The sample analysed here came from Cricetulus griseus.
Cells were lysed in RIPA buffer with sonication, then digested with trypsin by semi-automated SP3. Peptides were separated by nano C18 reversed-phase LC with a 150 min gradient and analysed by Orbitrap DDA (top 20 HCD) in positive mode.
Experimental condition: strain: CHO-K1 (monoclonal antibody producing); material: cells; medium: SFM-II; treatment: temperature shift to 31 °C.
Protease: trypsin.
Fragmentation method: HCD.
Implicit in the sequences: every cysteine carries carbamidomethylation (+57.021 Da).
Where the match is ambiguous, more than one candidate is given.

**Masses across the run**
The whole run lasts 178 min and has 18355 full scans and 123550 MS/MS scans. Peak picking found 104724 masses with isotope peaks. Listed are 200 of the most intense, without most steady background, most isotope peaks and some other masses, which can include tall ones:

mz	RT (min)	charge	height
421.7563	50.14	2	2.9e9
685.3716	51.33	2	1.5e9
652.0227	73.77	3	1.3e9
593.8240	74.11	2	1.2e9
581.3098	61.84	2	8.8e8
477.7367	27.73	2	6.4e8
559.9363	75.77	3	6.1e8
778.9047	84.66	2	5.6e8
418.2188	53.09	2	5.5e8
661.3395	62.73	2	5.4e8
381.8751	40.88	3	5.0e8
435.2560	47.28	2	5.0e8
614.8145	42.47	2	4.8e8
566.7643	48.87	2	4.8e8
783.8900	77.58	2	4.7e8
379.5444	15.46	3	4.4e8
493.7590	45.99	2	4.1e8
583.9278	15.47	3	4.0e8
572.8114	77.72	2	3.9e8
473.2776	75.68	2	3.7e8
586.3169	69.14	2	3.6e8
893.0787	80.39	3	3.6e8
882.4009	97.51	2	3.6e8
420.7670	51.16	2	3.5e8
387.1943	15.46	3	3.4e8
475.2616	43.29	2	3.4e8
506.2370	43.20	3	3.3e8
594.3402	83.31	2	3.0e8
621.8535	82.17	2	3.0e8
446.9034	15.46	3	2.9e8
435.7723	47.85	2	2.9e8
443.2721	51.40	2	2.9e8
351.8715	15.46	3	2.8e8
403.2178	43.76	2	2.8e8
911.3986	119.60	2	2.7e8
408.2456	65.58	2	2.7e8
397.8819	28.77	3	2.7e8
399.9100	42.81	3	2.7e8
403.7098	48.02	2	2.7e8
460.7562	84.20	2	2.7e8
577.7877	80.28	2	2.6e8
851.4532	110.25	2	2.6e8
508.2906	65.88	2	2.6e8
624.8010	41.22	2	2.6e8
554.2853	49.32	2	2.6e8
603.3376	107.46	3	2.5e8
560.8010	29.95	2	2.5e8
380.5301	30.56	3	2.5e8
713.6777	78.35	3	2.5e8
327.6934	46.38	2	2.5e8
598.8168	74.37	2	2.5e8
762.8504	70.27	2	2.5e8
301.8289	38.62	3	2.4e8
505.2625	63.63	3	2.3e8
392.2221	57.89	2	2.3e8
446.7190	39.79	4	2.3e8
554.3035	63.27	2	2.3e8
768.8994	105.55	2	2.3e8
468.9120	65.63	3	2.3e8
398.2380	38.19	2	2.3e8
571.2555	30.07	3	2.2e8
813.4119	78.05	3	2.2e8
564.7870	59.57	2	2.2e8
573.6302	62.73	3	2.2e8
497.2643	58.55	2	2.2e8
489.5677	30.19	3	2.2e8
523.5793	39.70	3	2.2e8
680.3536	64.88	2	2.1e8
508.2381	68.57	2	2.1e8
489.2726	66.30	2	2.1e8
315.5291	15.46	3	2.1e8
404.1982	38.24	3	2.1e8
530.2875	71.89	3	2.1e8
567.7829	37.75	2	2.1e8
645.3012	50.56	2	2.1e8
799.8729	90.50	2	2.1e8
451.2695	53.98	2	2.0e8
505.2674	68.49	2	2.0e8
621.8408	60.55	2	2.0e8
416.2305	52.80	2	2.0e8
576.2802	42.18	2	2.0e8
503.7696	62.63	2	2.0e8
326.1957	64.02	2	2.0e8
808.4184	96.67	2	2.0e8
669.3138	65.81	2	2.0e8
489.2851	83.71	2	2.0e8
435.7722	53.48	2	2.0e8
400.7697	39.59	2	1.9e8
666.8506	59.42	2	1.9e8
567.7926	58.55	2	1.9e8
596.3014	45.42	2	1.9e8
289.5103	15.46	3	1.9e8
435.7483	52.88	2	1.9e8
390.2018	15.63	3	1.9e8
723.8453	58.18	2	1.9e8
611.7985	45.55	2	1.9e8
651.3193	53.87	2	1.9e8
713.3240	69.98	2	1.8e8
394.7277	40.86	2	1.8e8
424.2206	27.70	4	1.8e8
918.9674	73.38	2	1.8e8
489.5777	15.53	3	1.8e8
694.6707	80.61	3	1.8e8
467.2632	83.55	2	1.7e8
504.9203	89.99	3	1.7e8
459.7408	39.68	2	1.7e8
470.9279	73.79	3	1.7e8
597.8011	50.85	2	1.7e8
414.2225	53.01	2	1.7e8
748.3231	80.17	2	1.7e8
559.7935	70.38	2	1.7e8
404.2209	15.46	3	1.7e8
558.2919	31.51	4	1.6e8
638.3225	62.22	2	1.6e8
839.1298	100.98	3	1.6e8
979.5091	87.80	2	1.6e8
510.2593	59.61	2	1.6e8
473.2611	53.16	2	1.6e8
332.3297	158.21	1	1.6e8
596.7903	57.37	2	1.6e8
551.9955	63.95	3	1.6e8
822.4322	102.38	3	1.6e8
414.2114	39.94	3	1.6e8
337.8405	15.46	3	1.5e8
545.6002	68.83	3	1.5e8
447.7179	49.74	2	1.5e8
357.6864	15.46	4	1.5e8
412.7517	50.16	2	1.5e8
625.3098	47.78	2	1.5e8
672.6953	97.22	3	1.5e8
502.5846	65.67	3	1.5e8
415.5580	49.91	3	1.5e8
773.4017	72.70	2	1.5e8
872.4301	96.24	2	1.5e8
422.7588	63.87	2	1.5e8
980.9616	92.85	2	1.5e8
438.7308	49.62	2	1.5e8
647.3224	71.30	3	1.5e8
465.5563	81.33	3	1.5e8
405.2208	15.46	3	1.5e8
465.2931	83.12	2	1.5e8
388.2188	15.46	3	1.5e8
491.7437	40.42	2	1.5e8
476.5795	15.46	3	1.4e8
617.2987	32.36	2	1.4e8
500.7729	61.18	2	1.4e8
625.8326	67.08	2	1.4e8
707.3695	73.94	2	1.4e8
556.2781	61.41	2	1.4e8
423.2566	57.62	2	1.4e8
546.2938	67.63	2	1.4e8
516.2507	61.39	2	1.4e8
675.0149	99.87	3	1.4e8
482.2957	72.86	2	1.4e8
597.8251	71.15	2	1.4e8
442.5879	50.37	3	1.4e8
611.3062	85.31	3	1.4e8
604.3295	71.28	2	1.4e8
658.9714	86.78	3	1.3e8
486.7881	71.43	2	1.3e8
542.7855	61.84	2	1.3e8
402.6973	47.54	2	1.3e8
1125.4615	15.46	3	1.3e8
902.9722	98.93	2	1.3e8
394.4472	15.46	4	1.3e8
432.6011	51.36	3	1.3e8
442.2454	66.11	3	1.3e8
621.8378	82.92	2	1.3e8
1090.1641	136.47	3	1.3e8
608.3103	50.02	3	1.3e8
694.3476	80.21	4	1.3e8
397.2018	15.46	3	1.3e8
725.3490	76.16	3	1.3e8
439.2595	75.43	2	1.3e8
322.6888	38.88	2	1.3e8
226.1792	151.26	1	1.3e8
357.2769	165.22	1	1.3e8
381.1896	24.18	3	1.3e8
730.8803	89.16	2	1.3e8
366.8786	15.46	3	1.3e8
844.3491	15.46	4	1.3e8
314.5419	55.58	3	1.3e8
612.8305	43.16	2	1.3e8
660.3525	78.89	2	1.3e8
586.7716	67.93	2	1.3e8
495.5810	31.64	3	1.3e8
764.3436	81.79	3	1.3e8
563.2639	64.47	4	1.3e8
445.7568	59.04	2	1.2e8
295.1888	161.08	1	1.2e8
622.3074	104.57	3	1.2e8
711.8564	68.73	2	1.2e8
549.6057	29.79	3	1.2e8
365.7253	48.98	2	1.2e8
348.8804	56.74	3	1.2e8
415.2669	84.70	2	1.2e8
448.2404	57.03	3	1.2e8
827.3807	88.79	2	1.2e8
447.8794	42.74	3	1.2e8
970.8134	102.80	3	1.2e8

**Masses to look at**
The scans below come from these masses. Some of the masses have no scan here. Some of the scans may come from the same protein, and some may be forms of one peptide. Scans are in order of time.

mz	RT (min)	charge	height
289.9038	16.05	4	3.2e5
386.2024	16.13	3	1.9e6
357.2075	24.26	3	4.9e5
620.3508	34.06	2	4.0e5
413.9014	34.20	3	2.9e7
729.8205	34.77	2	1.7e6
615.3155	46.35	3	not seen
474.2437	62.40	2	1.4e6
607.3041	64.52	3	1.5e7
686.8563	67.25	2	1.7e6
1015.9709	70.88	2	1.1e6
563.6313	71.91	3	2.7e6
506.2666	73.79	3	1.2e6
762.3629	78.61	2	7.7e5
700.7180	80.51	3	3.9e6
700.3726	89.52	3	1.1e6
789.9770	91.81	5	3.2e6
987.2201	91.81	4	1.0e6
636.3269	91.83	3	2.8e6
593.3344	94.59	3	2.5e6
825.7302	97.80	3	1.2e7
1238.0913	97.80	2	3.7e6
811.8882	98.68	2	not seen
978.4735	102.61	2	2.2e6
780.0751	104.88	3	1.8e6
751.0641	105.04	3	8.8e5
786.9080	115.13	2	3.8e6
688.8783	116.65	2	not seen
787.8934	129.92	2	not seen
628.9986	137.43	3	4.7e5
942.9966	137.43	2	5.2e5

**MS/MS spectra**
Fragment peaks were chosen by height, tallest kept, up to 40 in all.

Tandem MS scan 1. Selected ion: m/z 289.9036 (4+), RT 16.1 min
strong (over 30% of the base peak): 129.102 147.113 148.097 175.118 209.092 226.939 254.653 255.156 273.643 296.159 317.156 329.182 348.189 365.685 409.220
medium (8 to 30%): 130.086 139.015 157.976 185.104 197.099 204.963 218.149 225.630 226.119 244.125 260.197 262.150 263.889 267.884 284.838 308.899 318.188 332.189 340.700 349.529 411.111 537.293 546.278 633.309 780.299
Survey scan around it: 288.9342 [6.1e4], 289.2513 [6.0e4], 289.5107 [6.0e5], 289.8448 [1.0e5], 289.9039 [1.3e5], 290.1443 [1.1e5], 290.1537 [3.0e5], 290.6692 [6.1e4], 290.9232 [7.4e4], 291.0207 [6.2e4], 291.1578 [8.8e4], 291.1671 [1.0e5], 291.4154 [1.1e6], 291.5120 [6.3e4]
Best candidate: NGVRPSHFSR
Chance of being right: 0.99
Peak assignments: y1 (175.118) | y6^3+ (244.125) | y2 (262.150) | y4^2+ (273.643) | y7^3+ (296.159) | y5^2+ (317.156) | y8^3+ (329.182) | y9^3+ (348.189) | y6^2+ (365.685) | y3 (409.220) | y4 (546.278) | y5 (633.309)

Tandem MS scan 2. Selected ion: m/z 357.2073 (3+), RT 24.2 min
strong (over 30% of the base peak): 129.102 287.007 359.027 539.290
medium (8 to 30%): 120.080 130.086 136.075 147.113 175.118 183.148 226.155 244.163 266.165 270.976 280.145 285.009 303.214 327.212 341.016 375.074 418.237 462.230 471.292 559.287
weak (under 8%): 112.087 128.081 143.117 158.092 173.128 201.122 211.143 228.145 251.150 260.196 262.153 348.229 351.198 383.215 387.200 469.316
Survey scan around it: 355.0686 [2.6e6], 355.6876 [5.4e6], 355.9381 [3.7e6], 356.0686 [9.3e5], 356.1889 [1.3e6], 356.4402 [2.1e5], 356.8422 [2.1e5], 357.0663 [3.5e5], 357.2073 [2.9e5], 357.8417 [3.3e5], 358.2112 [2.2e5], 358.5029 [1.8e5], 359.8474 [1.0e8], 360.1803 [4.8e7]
Best candidate: ARVPDLDKR
Chance of being right: 0.99
Peak assignments: imm. R-17 (112.087) | y1-17 (158.092) | y1 (175.118) | b2 (228.145) | y4^2+ (266.165) | y2 (303.214) | b3 (327.212) | y3 (418.237) | b5 (539.290)

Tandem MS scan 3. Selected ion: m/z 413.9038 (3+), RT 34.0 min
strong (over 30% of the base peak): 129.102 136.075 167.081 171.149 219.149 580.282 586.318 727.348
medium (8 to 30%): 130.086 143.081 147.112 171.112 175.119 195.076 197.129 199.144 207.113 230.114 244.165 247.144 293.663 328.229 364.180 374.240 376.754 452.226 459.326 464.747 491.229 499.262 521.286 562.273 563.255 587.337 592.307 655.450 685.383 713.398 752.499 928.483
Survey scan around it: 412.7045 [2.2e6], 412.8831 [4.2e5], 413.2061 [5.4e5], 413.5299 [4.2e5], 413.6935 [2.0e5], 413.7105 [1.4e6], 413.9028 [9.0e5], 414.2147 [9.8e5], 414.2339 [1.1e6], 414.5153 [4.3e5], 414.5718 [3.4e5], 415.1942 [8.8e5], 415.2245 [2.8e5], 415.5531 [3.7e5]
Best candidate: VVLGGTTIHNTK
Chance of being right: 0.90
Peak assignments: y1-18 (129.102) | y1-17 (130.086) | y1 (147.112) | a2 (171.149) | b2 (199.144) | y9^2+ (464.747) | y4 (499.262) | y10^2+ (521.286) | y6 (713.398) | y9 (928.483)

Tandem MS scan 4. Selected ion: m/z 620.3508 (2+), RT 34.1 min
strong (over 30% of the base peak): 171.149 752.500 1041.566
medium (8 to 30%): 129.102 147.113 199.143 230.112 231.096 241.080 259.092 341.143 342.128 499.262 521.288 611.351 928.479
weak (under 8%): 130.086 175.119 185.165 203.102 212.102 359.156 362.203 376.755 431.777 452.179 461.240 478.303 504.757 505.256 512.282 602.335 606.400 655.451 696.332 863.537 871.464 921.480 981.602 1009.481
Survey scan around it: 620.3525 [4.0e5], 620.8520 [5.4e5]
The same neutral mass as scan 3, at another charge and at about the same time. Recurring here: scan 3's b2, y1, y4, y9 and y10^2+.
Best candidate: VVLGGTTIHNTK
Chance of being right: 0.99
Peak assignments: y1-18 (129.102) | y1-17 (130.086) | y1 (147.113) | a2 (171.149) | b2 (199.143) | y3 (362.203) | y4 (499.262) | y10-18^2+ (512.282) | y10^2+ (521.288) | precursor-18^2+ (611.351) | y8 (871.464) | y9 (928.479) | y10 (1041.566)

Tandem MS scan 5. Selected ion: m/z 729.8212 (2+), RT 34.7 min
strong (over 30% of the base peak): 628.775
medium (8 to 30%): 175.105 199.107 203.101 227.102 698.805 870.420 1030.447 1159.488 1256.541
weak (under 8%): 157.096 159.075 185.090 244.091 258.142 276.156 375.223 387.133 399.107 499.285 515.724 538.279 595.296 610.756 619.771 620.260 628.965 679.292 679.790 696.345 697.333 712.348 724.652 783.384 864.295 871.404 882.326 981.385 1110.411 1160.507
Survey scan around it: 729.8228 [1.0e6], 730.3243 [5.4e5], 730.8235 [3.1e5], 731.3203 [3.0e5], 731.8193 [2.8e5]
Best candidate: TTPECSSTGYVEK
Chance of being right: 0.99
Peak assignments: internal TG (159.075) | a2 (175.105) | b2-18 (185.090) | internal TP (199.107) | b2 (203.101) | internal PE (227.102) | y2-18 (258.142) | y2 (276.156) | y3 (375.223) | internal PEC (387.133) | y9^2+ (515.724) | y4 (538.279) | y11-18^2+ (619.771) | y11-17^2+ (620.260) | y11^2+ (628.775) | y12^2+ (679.292) | y12^2+ 13C (679.790) | y6 (696.345) | y7 (783.384) | y8 (870.420) | y9 (1030.447) | y10 (1159.488) | y11 (1256.541)

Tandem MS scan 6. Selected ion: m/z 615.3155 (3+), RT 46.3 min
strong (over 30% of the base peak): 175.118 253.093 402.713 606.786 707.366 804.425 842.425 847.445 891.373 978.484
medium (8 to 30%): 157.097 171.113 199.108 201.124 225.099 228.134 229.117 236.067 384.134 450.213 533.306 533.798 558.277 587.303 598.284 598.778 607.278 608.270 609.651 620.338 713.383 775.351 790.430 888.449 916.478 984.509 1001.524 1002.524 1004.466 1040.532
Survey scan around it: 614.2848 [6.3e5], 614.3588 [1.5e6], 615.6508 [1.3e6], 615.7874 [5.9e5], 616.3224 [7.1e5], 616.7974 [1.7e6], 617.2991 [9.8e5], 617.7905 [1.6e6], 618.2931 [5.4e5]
Best candidate: KQIEDVEPTPSSSSAIR
Chance of being right: 0.90
Peak assignments: internal PT-28 (171.113) | y1 (175.118) | internal PT (199.108) | internal VE-28 (201.124) | internal VE (229.117) | y8^2+ (402.713) | y5 (533.306) | precursor-17^3+ (609.651) | y6 (620.338) | y7 (707.366) | b6 (713.383) | y8 (804.425) | b7 (842.425) | y9-17 (888.449) | y10-18 (984.509) | y10 (1002.524) | b9 (1040.532)

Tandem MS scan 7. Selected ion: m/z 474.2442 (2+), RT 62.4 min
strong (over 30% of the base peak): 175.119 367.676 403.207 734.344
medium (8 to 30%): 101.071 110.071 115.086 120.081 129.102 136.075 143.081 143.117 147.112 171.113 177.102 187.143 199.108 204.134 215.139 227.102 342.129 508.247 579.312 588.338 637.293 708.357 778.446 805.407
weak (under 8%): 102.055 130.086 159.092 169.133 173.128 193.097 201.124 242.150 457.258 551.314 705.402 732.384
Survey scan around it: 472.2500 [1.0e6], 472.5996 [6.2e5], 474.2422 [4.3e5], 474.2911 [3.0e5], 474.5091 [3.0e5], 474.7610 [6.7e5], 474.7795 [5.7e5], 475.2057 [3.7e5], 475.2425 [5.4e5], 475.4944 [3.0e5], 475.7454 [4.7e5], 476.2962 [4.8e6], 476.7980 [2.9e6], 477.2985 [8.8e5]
Best candidate: AAPEDFLGK
Chance of being right: 0.99
Peak assignments: imm. E (102.055) | a2 (115.086) | imm. F (120.081) | y1-18 (129.102) | y1-17 (130.086) | b2 (143.081) | y1 (147.112) | y2 (204.134) | internal PED (342.129) | y7^2+ (403.207) | y5 (579.312) | y6 (708.357) | y7 (805.407)

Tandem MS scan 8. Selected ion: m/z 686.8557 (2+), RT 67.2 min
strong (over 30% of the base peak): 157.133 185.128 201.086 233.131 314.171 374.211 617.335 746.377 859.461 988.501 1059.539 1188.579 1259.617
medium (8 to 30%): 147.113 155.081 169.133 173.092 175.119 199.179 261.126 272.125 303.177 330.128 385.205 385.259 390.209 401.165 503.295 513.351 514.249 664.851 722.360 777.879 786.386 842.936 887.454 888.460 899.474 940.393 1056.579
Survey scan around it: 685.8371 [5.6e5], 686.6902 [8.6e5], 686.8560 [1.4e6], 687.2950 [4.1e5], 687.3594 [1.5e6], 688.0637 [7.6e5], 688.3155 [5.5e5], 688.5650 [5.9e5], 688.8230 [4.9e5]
Best candidate: IAEAEIENLSGAR
Chance of being right: 0.99
Peak assignments: a2 (157.133) | internal AE-28 (173.092) | y1 (175.119) | b2 (185.128) | internal AE (201.086) | internal AEA (272.125) | y3 (303.177) | b3 (314.171) | internal EAE (330.128) | b4 (385.205) | y4 (390.209) | internal AEAE (401.165) | y5 (503.295) | b5 (514.249) | y6 (617.335) | y7 (746.377) | y8 (859.461) | y9 (988.501) | y10 (1059.539) | y11 (1188.579) | y12 (1259.617)

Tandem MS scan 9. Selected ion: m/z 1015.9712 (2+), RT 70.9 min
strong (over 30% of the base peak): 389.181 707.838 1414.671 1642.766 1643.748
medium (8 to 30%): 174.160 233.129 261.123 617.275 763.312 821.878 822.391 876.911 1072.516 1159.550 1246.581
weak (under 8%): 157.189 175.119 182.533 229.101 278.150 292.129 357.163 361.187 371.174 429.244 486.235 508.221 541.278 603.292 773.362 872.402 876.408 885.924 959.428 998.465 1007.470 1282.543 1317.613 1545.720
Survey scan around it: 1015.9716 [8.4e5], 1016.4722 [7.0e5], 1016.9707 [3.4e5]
Best candidate: PYQPMPASSPVICAGGQDR
Chance of being right: 0.99
Peak assignments: y1 (175.119) | internal PM (229.101) | a2 (233.129) | b2 (261.123) | internal YQ (292.129) | a3 (361.187) | b3-18 (371.174) | b3 (389.181) | b4 (486.235) | internal PVICA (541.278) | y6 (603.292) | b5 (617.275) | y14^2+ (707.838) | y7 (763.312) | y15^2+ (773.362) | y16^2+ (821.878) | b8 (872.402) | y8 (876.408) | y17-18^2+ (876.911) | y17^2+ (885.924) | b9 (959.428) | precursor-17^2+ (1007.470) | y10 (1072.516) | y11 (1159.550) | y12 (1246.581) | y13 (1317.613) | y14 (1414.671) | y15 (1545.720) | y16 (1642.766)

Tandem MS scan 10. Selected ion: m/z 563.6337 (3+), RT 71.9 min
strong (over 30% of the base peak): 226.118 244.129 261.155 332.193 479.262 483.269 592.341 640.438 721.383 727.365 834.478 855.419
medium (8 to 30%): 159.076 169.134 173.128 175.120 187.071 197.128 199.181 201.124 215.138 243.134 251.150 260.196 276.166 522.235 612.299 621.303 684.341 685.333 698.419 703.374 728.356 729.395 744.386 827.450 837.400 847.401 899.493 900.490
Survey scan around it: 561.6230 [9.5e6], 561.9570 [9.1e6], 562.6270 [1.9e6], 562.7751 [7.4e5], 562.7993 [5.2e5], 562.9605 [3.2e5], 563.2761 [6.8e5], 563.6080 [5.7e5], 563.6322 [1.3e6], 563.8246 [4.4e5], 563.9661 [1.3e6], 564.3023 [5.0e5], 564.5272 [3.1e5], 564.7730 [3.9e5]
Best candidate: DKPVTGEQIELFANK
Chance of being right: 0.99
Peak assignments: internal TG (159.076) | internal PV-28 (169.134) | internal VT-28 (173.128) | internal GE (187.071) | internal PV (197.128) | internal VT (201.124) | internal IE-28 (215.138) | b2-18 (226.118) | internal IE (243.134) | b2 (244.129) | y2 (261.155) | y3 (332.193) | y4 (479.262) | y5 (592.341) | internal PVTGEQ (612.299) | y6-18 (703.374) | y6 (721.383) | b7 (727.365) | y7 (834.478) | b8-18 (837.400) | b8 (855.419)

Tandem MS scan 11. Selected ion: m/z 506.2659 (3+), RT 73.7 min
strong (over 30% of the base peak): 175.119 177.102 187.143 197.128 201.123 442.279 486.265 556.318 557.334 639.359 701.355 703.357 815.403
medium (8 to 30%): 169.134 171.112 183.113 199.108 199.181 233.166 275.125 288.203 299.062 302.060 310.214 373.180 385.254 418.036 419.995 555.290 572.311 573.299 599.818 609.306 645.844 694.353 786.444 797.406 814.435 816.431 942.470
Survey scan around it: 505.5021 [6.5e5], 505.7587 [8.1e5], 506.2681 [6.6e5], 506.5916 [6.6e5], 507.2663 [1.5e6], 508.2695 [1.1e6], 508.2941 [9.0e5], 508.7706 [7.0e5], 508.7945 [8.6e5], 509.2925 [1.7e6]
Best candidate: RDTLSQLM[Oxidation]NGPIR
Chance of being right: 0.99
Peak assignments: y1 (175.119) | internal LS-18 (183.113) | internal LS (201.123) | y2 (288.203) | b3 (373.180) | y3 (385.254) | y4 (442.279) | b4 (486.265) | b5-18 (555.290) | y5 (556.318) | b5 (573.299) | y6-64 (639.359) | b6 (701.355) | y6 (703.357) | a7 (786.444) | b7-17 (797.406) | b7 (814.435) | y7 (816.431)

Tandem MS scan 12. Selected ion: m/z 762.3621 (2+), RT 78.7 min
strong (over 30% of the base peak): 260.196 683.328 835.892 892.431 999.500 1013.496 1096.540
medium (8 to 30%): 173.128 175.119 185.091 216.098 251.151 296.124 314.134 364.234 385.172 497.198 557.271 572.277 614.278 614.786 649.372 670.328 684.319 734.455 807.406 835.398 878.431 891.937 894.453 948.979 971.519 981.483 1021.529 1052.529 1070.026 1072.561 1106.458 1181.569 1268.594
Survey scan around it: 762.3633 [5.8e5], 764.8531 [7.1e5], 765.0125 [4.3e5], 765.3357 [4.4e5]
Best candidate: SAPSEASSGDFLDLK
Chance of being right: 0.99
Peak assignments: y2 (260.196) | internal PSE-18 (296.124) | internal PSE (314.134) | internal APSE (385.172) | y13^2+ (683.328) | y8 (894.453) | y9 (981.483) | y10 (1052.529) | y11 (1181.569) | y12 (1268.594)

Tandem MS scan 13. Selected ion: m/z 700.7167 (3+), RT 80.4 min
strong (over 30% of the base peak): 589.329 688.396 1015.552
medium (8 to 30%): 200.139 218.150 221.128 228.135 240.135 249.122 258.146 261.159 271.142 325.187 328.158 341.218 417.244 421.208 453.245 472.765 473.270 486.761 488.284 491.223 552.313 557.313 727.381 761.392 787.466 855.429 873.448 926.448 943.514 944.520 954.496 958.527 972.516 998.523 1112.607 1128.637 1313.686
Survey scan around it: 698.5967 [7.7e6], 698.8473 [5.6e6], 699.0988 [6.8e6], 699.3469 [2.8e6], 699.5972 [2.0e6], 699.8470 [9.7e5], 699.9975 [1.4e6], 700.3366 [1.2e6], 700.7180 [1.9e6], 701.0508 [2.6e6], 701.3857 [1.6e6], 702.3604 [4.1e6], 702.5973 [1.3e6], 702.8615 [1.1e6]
Best candidate: EKYPNLQVIGGNVVTAAQAK
Chance of being right: 0.99
Peak assignments: y2-18 (200.139) | y2 (218.150) | internal NL (228.135) | b2-18 (240.135) | b2 (258.146) | internal GNV (271.142) | internal PNL (325.187) | internal LQV (341.218) | y4 (417.244) | b3 (421.208) | internal PNLQ (453.245) | b8^2+ (486.761) | y5 (488.284) | internal PNLQV (552.313) | y6 (589.329) | y7 (688.396) | b6-18 (727.381) | y8 (787.466) | b7-18 (855.429) | b7 (873.448) | a8 (944.520) | b8-18 (954.496) | y10 (958.527) | b8 (972.516) | y11-17 (998.523) | y11 (1015.552) | y12 (1128.637) | b12 (1313.686)

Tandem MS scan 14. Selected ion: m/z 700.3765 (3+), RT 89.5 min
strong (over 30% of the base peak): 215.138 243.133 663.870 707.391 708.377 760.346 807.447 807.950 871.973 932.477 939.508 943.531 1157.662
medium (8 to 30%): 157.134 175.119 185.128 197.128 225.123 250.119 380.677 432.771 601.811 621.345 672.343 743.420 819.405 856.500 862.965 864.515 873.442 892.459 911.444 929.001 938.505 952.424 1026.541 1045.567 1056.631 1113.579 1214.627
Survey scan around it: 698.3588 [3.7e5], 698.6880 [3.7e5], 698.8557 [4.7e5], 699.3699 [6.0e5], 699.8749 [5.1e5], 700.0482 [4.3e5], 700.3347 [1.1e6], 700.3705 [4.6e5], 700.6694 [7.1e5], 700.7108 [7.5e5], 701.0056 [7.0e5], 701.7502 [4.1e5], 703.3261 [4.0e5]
Best candidate: NIKPLLNAFSQLPGSENEK
Chance of being right: 0.60
Peak assignments: y7^2+ (380.677) | b8^2+ (432.771) | y7 (760.346) | b8 (864.515) | y8 (873.442)

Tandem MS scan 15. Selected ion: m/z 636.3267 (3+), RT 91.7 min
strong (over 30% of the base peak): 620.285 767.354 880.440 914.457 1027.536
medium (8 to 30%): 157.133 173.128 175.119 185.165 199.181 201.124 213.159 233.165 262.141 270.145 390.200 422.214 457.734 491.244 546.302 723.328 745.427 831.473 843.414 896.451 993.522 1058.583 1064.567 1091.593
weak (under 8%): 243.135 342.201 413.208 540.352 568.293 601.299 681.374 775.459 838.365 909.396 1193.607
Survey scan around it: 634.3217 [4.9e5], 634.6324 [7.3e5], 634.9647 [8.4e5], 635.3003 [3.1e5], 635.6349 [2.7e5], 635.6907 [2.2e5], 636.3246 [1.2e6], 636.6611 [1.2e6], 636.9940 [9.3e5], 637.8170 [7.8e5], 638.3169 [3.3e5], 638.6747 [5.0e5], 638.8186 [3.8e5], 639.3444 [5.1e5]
Best candidate: EKAANSLEALIFETQDK
Chance of being right: 0.75
Peak assignments: internal SL-28 (173.128) | internal SL (201.124) | internal LE (243.135) | y2 (262.141) | y3 (390.200) | b8-18^2+ (413.208) | b8^2+ (422.214) | b9^2+ (457.734) | y4 (491.244) | b6 (601.299) | y5 (620.285) | y6 (767.354) | b8 (843.414) | y7 (880.440) | b9-18 (896.451) | b9 (914.457) | y8 (993.522) | b10 (1027.536) | y9 (1064.567) | y10 (1193.607)

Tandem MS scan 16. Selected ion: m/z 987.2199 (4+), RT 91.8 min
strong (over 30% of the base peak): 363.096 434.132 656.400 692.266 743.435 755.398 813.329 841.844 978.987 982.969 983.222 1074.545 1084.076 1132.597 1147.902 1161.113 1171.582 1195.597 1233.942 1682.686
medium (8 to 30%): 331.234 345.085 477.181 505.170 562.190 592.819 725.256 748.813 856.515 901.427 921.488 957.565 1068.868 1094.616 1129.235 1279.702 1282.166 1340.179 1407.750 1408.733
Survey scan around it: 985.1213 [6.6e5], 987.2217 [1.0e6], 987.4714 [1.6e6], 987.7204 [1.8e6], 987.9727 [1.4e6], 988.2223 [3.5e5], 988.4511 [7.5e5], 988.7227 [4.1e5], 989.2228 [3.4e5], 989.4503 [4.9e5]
Best candidate: CSDAAGYPHATHDLEGPPLDAYSIQGQHTISPLDLAK
Chance of being right: 0.99
Peak assignments: y3 (331.234) | b3-18 (345.085) | b3 (363.096) | b4 (434.132) | b5 (505.170) | b6 (562.190) | y6 (656.400) | b13^2+ (692.266) | b7 (725.256) | y7 (743.435) | b14^2+ (748.813) | y21^3+ (755.398) | b15^2+ (813.329) | b16^2+ (841.844) | y8 (856.515) | y17^2+ (921.488) | y9 (957.565) | y18^2+ (978.987) | precursor-17^4+ (982.969) | precursor-17^4+ 13C (983.222) | y30^3+ (1074.545) | y20^2+ (1084.076) | y10 (1094.616) | y21^2+ (1132.597) | y32^3+ (1147.902) | y22^2+ (1161.113) | y33^3+ (1171.582) | y12 (1279.702) | y24^2+ (1282.166) | y13 (1407.750) | b16 (1682.686)

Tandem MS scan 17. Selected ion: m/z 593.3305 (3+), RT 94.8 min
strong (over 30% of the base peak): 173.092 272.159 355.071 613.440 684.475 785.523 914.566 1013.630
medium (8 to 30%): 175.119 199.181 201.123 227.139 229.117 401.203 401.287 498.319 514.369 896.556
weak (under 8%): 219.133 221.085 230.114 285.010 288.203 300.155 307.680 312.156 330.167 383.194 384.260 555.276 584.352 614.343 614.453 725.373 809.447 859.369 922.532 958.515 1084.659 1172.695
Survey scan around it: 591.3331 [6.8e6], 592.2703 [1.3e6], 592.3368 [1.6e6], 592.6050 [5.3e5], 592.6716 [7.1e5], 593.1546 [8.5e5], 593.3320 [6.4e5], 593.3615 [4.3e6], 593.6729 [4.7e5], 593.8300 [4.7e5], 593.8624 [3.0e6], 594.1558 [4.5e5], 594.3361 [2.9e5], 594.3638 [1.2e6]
Best candidate: not identified
A peptide near this m/z would explain some peaks: TAVETAVLLLR, 2+, precursor 593.36. Ions: b2 (173.092) | y1 (175.119) | b3 (272.159) | y2 (288.203) | b4 (401.203) | y3 (401.287) | y4 (514.369) | y5 (613.440) | y6 (684.475) | y7 (785.523) | y8 (914.566) | y9 (1013.630)

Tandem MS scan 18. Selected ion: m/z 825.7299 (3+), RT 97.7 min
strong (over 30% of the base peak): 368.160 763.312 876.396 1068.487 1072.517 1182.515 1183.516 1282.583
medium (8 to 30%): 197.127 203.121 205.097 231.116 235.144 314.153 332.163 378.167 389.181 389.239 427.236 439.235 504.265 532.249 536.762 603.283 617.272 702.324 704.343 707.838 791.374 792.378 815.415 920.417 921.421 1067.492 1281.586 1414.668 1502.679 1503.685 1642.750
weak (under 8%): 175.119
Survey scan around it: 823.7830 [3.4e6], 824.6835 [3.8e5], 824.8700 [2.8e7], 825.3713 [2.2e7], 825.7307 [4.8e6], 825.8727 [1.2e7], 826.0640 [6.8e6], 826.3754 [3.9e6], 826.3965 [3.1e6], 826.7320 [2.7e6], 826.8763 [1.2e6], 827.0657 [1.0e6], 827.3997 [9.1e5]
Compared with scan 9, the neutral mass is about 444.24 Da heavier. The peaks in common include scan 9's y1, y6, y7, y8, y10, y14, y14^2+ and y16.
Best candidate: VMTIPYQPMPASSPVICAGGQDR
Chance of being right: 0.90
Peak assignments: y1 (175.119) | a2 (203.121) | b2 (231.116) | b3-18 (314.153) | b3 (332.163) | internal PYQ (389.181) | b4-18 (427.236) | y5 (532.249) | y10^2+ (536.762) | y6 (603.283) | internal PYQPM (617.272) | y14^2+ (707.838) | y7 (763.312) | b7-18 (815.415) | y8 (876.396) | y10 (1072.517) | y14 (1414.668) | y16 (1642.750)
Apparently also in the isolation window: FGYVDFESAEDLEK, 2+, precursor 824.87. Ions: b2 (205.097) | b3 (368.160) | y3 (389.239) | y4 (504.265) | y6 (704.343) | y7 (791.374) | y8 (920.417) | y9 (1067.492) | y10 (1182.515) | y11 (1281.586)

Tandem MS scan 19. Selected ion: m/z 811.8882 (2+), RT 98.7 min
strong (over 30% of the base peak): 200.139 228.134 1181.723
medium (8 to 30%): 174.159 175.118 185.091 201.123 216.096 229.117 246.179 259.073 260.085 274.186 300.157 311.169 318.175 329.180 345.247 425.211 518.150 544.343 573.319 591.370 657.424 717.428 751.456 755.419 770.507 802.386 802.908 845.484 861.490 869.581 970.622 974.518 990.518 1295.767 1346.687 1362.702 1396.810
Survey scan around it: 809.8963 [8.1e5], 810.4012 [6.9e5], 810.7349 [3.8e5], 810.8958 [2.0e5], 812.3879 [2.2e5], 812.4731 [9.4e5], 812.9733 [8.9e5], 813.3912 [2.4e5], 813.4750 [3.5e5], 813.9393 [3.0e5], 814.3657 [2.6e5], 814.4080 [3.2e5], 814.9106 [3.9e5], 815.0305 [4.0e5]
Best candidate: EM[Oxidation]SGDLEQGMLAVVK
Chance of being right: 0.90
Peak assignments: y2 (246.179) | b2-18 (259.073) | y3 (345.247) | b5-18 (518.150) | y7 (717.428) | y8 (845.484) | y9 (974.518) | y13 (1346.687)
Apparently also in the isolation window: NLTNPNTVIILIGNK, 2+, precursor 812.47. Ions: b2 (228.134) | y3 (318.175) | b3 (329.180) | y5 (544.343) | y6 (657.424) | y7 (770.507) | y9 (970.622) | y11 (1181.723) | y13 (1396.810)

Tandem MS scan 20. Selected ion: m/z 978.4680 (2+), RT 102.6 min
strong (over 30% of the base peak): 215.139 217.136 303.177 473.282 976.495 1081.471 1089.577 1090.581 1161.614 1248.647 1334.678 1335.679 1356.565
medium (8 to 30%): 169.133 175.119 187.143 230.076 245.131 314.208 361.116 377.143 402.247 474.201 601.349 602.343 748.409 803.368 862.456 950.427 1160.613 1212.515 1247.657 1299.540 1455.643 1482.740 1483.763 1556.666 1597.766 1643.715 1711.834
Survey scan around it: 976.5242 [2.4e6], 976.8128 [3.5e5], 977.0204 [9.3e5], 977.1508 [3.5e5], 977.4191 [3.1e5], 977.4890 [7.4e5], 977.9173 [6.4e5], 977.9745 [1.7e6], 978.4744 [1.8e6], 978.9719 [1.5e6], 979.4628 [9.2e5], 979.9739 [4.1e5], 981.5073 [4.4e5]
Best candidate: no reliable match

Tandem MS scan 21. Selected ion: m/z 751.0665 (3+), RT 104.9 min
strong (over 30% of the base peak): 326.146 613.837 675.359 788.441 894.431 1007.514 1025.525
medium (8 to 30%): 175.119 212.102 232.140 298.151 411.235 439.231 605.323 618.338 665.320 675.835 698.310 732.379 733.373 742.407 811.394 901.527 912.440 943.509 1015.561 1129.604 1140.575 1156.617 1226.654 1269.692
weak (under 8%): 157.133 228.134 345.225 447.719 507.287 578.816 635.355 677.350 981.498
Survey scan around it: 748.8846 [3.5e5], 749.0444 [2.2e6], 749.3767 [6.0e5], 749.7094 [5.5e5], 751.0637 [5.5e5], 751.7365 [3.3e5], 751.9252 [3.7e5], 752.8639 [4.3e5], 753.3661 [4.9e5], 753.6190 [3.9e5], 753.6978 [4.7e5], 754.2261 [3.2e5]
Best candidate: TQTTHELTIPNNLIGCIIGR
Chance of being right: 0.99
Peak assignments: y1 (175.119) | b2-18 (212.102) | internal NL (228.134) | y2 (232.140) | internal PNN (326.146) | y3 (345.225) | internal IPNN (439.231) | b8-18^2+ (447.719) | y11-17^2+ (605.323) | y11^2+ (613.837) | y5 (618.338) | y6 (675.359) | b12^2+ (675.835) | b6 (698.310) | b13^2+ (732.379) | y7 (788.441) | b7 (811.394) | b8-18 (894.431) | y8 (901.527) | b8 (912.440) | b9-18 (1007.514) | y9 (1015.561) | b9 (1025.525) | y10 (1129.604) | y11 (1226.654)

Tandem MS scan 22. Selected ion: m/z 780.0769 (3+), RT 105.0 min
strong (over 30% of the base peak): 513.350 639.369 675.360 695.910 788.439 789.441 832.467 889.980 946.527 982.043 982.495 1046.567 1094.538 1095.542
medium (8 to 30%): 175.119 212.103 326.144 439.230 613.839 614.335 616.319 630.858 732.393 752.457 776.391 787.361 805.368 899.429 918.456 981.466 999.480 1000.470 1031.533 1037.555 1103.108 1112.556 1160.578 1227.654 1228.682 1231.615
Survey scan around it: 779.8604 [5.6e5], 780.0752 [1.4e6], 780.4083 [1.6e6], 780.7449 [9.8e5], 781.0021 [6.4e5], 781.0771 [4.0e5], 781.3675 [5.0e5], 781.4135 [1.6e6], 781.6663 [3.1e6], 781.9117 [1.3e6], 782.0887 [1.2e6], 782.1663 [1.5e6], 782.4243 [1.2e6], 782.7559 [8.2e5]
Against scan 21, the neutral mass is about 87.03 Da heavier. Shared peaks include scan 21's y1, y6, y7 and y11^2+. Shifted by that mass: scan 21's b8 to 999.480 (b9 here), b9 to 1112.556 (b10 here).
Best candidate: STQTTHELTIPNNLIGCIIGR
Chance of being right: 0.90
Peak assignments: y1 (175.119) | internal PNN (326.144) | internal IPNN (439.230) | y11^2+ (613.839) | y6 (675.360) | y7 (788.439) | b9-18 (981.466) | b9 (999.480) | b10-18 (1094.538) | b10-17 (1095.542) | b10 (1112.556)

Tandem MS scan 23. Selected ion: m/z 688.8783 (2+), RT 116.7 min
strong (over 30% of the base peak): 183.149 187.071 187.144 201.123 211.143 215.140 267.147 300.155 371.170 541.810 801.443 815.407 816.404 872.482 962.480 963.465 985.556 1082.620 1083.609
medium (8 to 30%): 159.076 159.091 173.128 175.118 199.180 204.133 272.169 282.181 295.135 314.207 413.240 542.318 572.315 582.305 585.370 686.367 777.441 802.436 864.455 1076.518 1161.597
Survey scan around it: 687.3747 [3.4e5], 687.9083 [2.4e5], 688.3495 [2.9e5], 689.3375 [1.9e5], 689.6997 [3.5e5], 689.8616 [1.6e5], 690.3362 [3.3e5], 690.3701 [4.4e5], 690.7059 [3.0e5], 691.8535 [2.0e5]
Best candidate: FFPLASELLSPR
Chance of being right: 0.99
Peak assignments: y1 (175.118) | a2 (267.147) | y2 (272.169) | internal PLA (282.181) | internal LLS (314.207) | y10^2+ (541.810) | y5 (585.370) | y7 (801.443) | y8 (872.482) | y9 (985.556) | y10 (1082.620)

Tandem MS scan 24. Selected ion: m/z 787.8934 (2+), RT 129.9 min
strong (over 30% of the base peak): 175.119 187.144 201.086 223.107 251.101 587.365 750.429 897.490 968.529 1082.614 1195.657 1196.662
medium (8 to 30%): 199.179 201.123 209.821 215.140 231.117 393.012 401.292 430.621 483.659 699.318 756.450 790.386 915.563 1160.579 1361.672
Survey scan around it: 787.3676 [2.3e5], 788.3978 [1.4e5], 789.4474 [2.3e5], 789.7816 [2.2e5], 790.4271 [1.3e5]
Best candidate: SYENLAFYWILR
Chance of being right: 0.90
Peak assignments: y1 (175.119) | a2 (223.107) | b2 (251.101) | y3 (401.292) | y4 (587.365) | y5 (750.429) | y6 (897.490) | y7 (968.529) | y9 (1195.657) | y9 13C (1196.662)

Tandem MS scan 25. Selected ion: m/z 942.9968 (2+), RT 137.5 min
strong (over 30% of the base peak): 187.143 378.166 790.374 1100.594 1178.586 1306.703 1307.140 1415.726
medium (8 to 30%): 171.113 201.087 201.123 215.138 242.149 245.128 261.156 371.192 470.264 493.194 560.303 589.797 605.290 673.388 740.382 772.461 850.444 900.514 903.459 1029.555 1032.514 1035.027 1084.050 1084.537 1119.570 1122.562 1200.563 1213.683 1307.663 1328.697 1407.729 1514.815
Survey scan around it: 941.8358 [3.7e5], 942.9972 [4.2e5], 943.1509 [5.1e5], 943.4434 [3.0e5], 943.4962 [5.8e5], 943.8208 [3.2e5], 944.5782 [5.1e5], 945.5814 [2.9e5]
Best candidate: GLAEVSDIAEQVLDAINK
Chance of being right: 0.99
Peak assignments: b2 (171.113) | b3 (242.149) | y2 (261.156) | b4 (371.192) | b5 (470.264) | y5 (560.303) | y6 (673.388) | y7 (772.461) | y8 (900.514) | y9 (1029.555) | y10 (1100.594) | y11 (1213.683) | b13-18 (1307.663) | y12 (1328.697) | y13 (1415.726) | y14 (1514.815)

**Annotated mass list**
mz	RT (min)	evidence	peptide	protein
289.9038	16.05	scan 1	NGVRPSHFSR	Small ribosomal subunit protein eS19 (A0A061HVT8)
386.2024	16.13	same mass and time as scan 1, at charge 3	NGVRPSHFSR	Small ribosomal subunit protein eS19 (A0A061HVT8)
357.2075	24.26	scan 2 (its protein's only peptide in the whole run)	ARVPDLDKR	Gabarapl1 (rests on one peptide)
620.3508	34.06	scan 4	VVLGGTTIHNTK	Vps45
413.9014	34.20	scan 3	VVLGGTTIHNTK	Vps45
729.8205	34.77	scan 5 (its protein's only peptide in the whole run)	TTPECSSTGYVEK	Protein JTB (A0A061IPS8) (rests on one peptide)
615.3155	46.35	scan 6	KQIEDVEPTPSSSSAIR	Wdr70
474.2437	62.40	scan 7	AAPEDFLGK	Thoc1
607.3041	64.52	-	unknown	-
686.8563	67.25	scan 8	IAEAEIENLSGAR	Otud6b
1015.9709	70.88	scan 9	PYQPMPASSPVICAGGQDR	Pcbp1
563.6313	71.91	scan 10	DKPVTGEQIELFANK	Thoc1
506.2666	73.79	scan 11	RDTLSQLM[Oxidation]NGPIR	Scpep1
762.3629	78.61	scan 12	SAPSEASSGDFLDLK	5'(3')-deoxyribonucleotidase, cytosolic type (G3GTF3)
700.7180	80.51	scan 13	EKYPNLQVIGGNVVTAAQAK	IMPDH2
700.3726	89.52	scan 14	NIKPLLNAFSQLPGSENEK (uncertain)	Thoc1, if the peptide is right
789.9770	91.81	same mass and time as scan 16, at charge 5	CSDAAGYPHATHDLEGPPLDAYSIQGQHTISPLDLAK	Pcbp1
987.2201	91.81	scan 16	CSDAAGYPHATHDLEGPPLDAYSIQGQHTISPLDLAK	Pcbp1
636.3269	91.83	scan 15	EKAANSLEALIFETQDK (uncertain)	-
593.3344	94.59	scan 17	unknown	-
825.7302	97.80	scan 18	VMTIPYQPMPASSPVICAGGQDR	Pcbp1
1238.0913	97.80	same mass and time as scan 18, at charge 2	VMTIPYQPMPASSPVICAGGQDR	Pcbp1
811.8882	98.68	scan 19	EM[Oxidation]SGDLEQGMLAVVK	Anxa11
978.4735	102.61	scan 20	unknown	-
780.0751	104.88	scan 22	STQTTHELTIPNNLIGCIIGR	Pcbp1
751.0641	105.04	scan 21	TQTTHELTIPNNLIGCIIGR	Pcbp1
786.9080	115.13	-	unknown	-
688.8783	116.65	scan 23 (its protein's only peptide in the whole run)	FFPLASELLSPR	N6amt1 (rests on one peptide)
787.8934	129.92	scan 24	SYENLAFYWILR	Scpep1
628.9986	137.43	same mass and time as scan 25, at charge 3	GLAEVSDIAEQVLDAINK	Scpep1
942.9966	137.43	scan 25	GLAEVSDIAEQVLDAINK	Scpep1

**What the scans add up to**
- Scans 7 and 10: 2 peptides of THO complex subunit 1 (Thoc1, A0A8C2MAW4). These scans cover residues 418-426 and 567-581 of its 658 residues. Scan 14 may belong here too.
- Scans 9, 16, 18, 21 and 22: 5 peptides of Poly(rC)-binding protein 1 (Pcbp1, G3HXL1). These scans cover residues 178-237 and 277-297 of its 356 residues.
- Scans 11, 24 and 25: 3 peptides of Carboxypeptidase (Scpep1, G3H1D5). These scans cover residues 226-243, 306-318 and 417-428 of its 455 residues.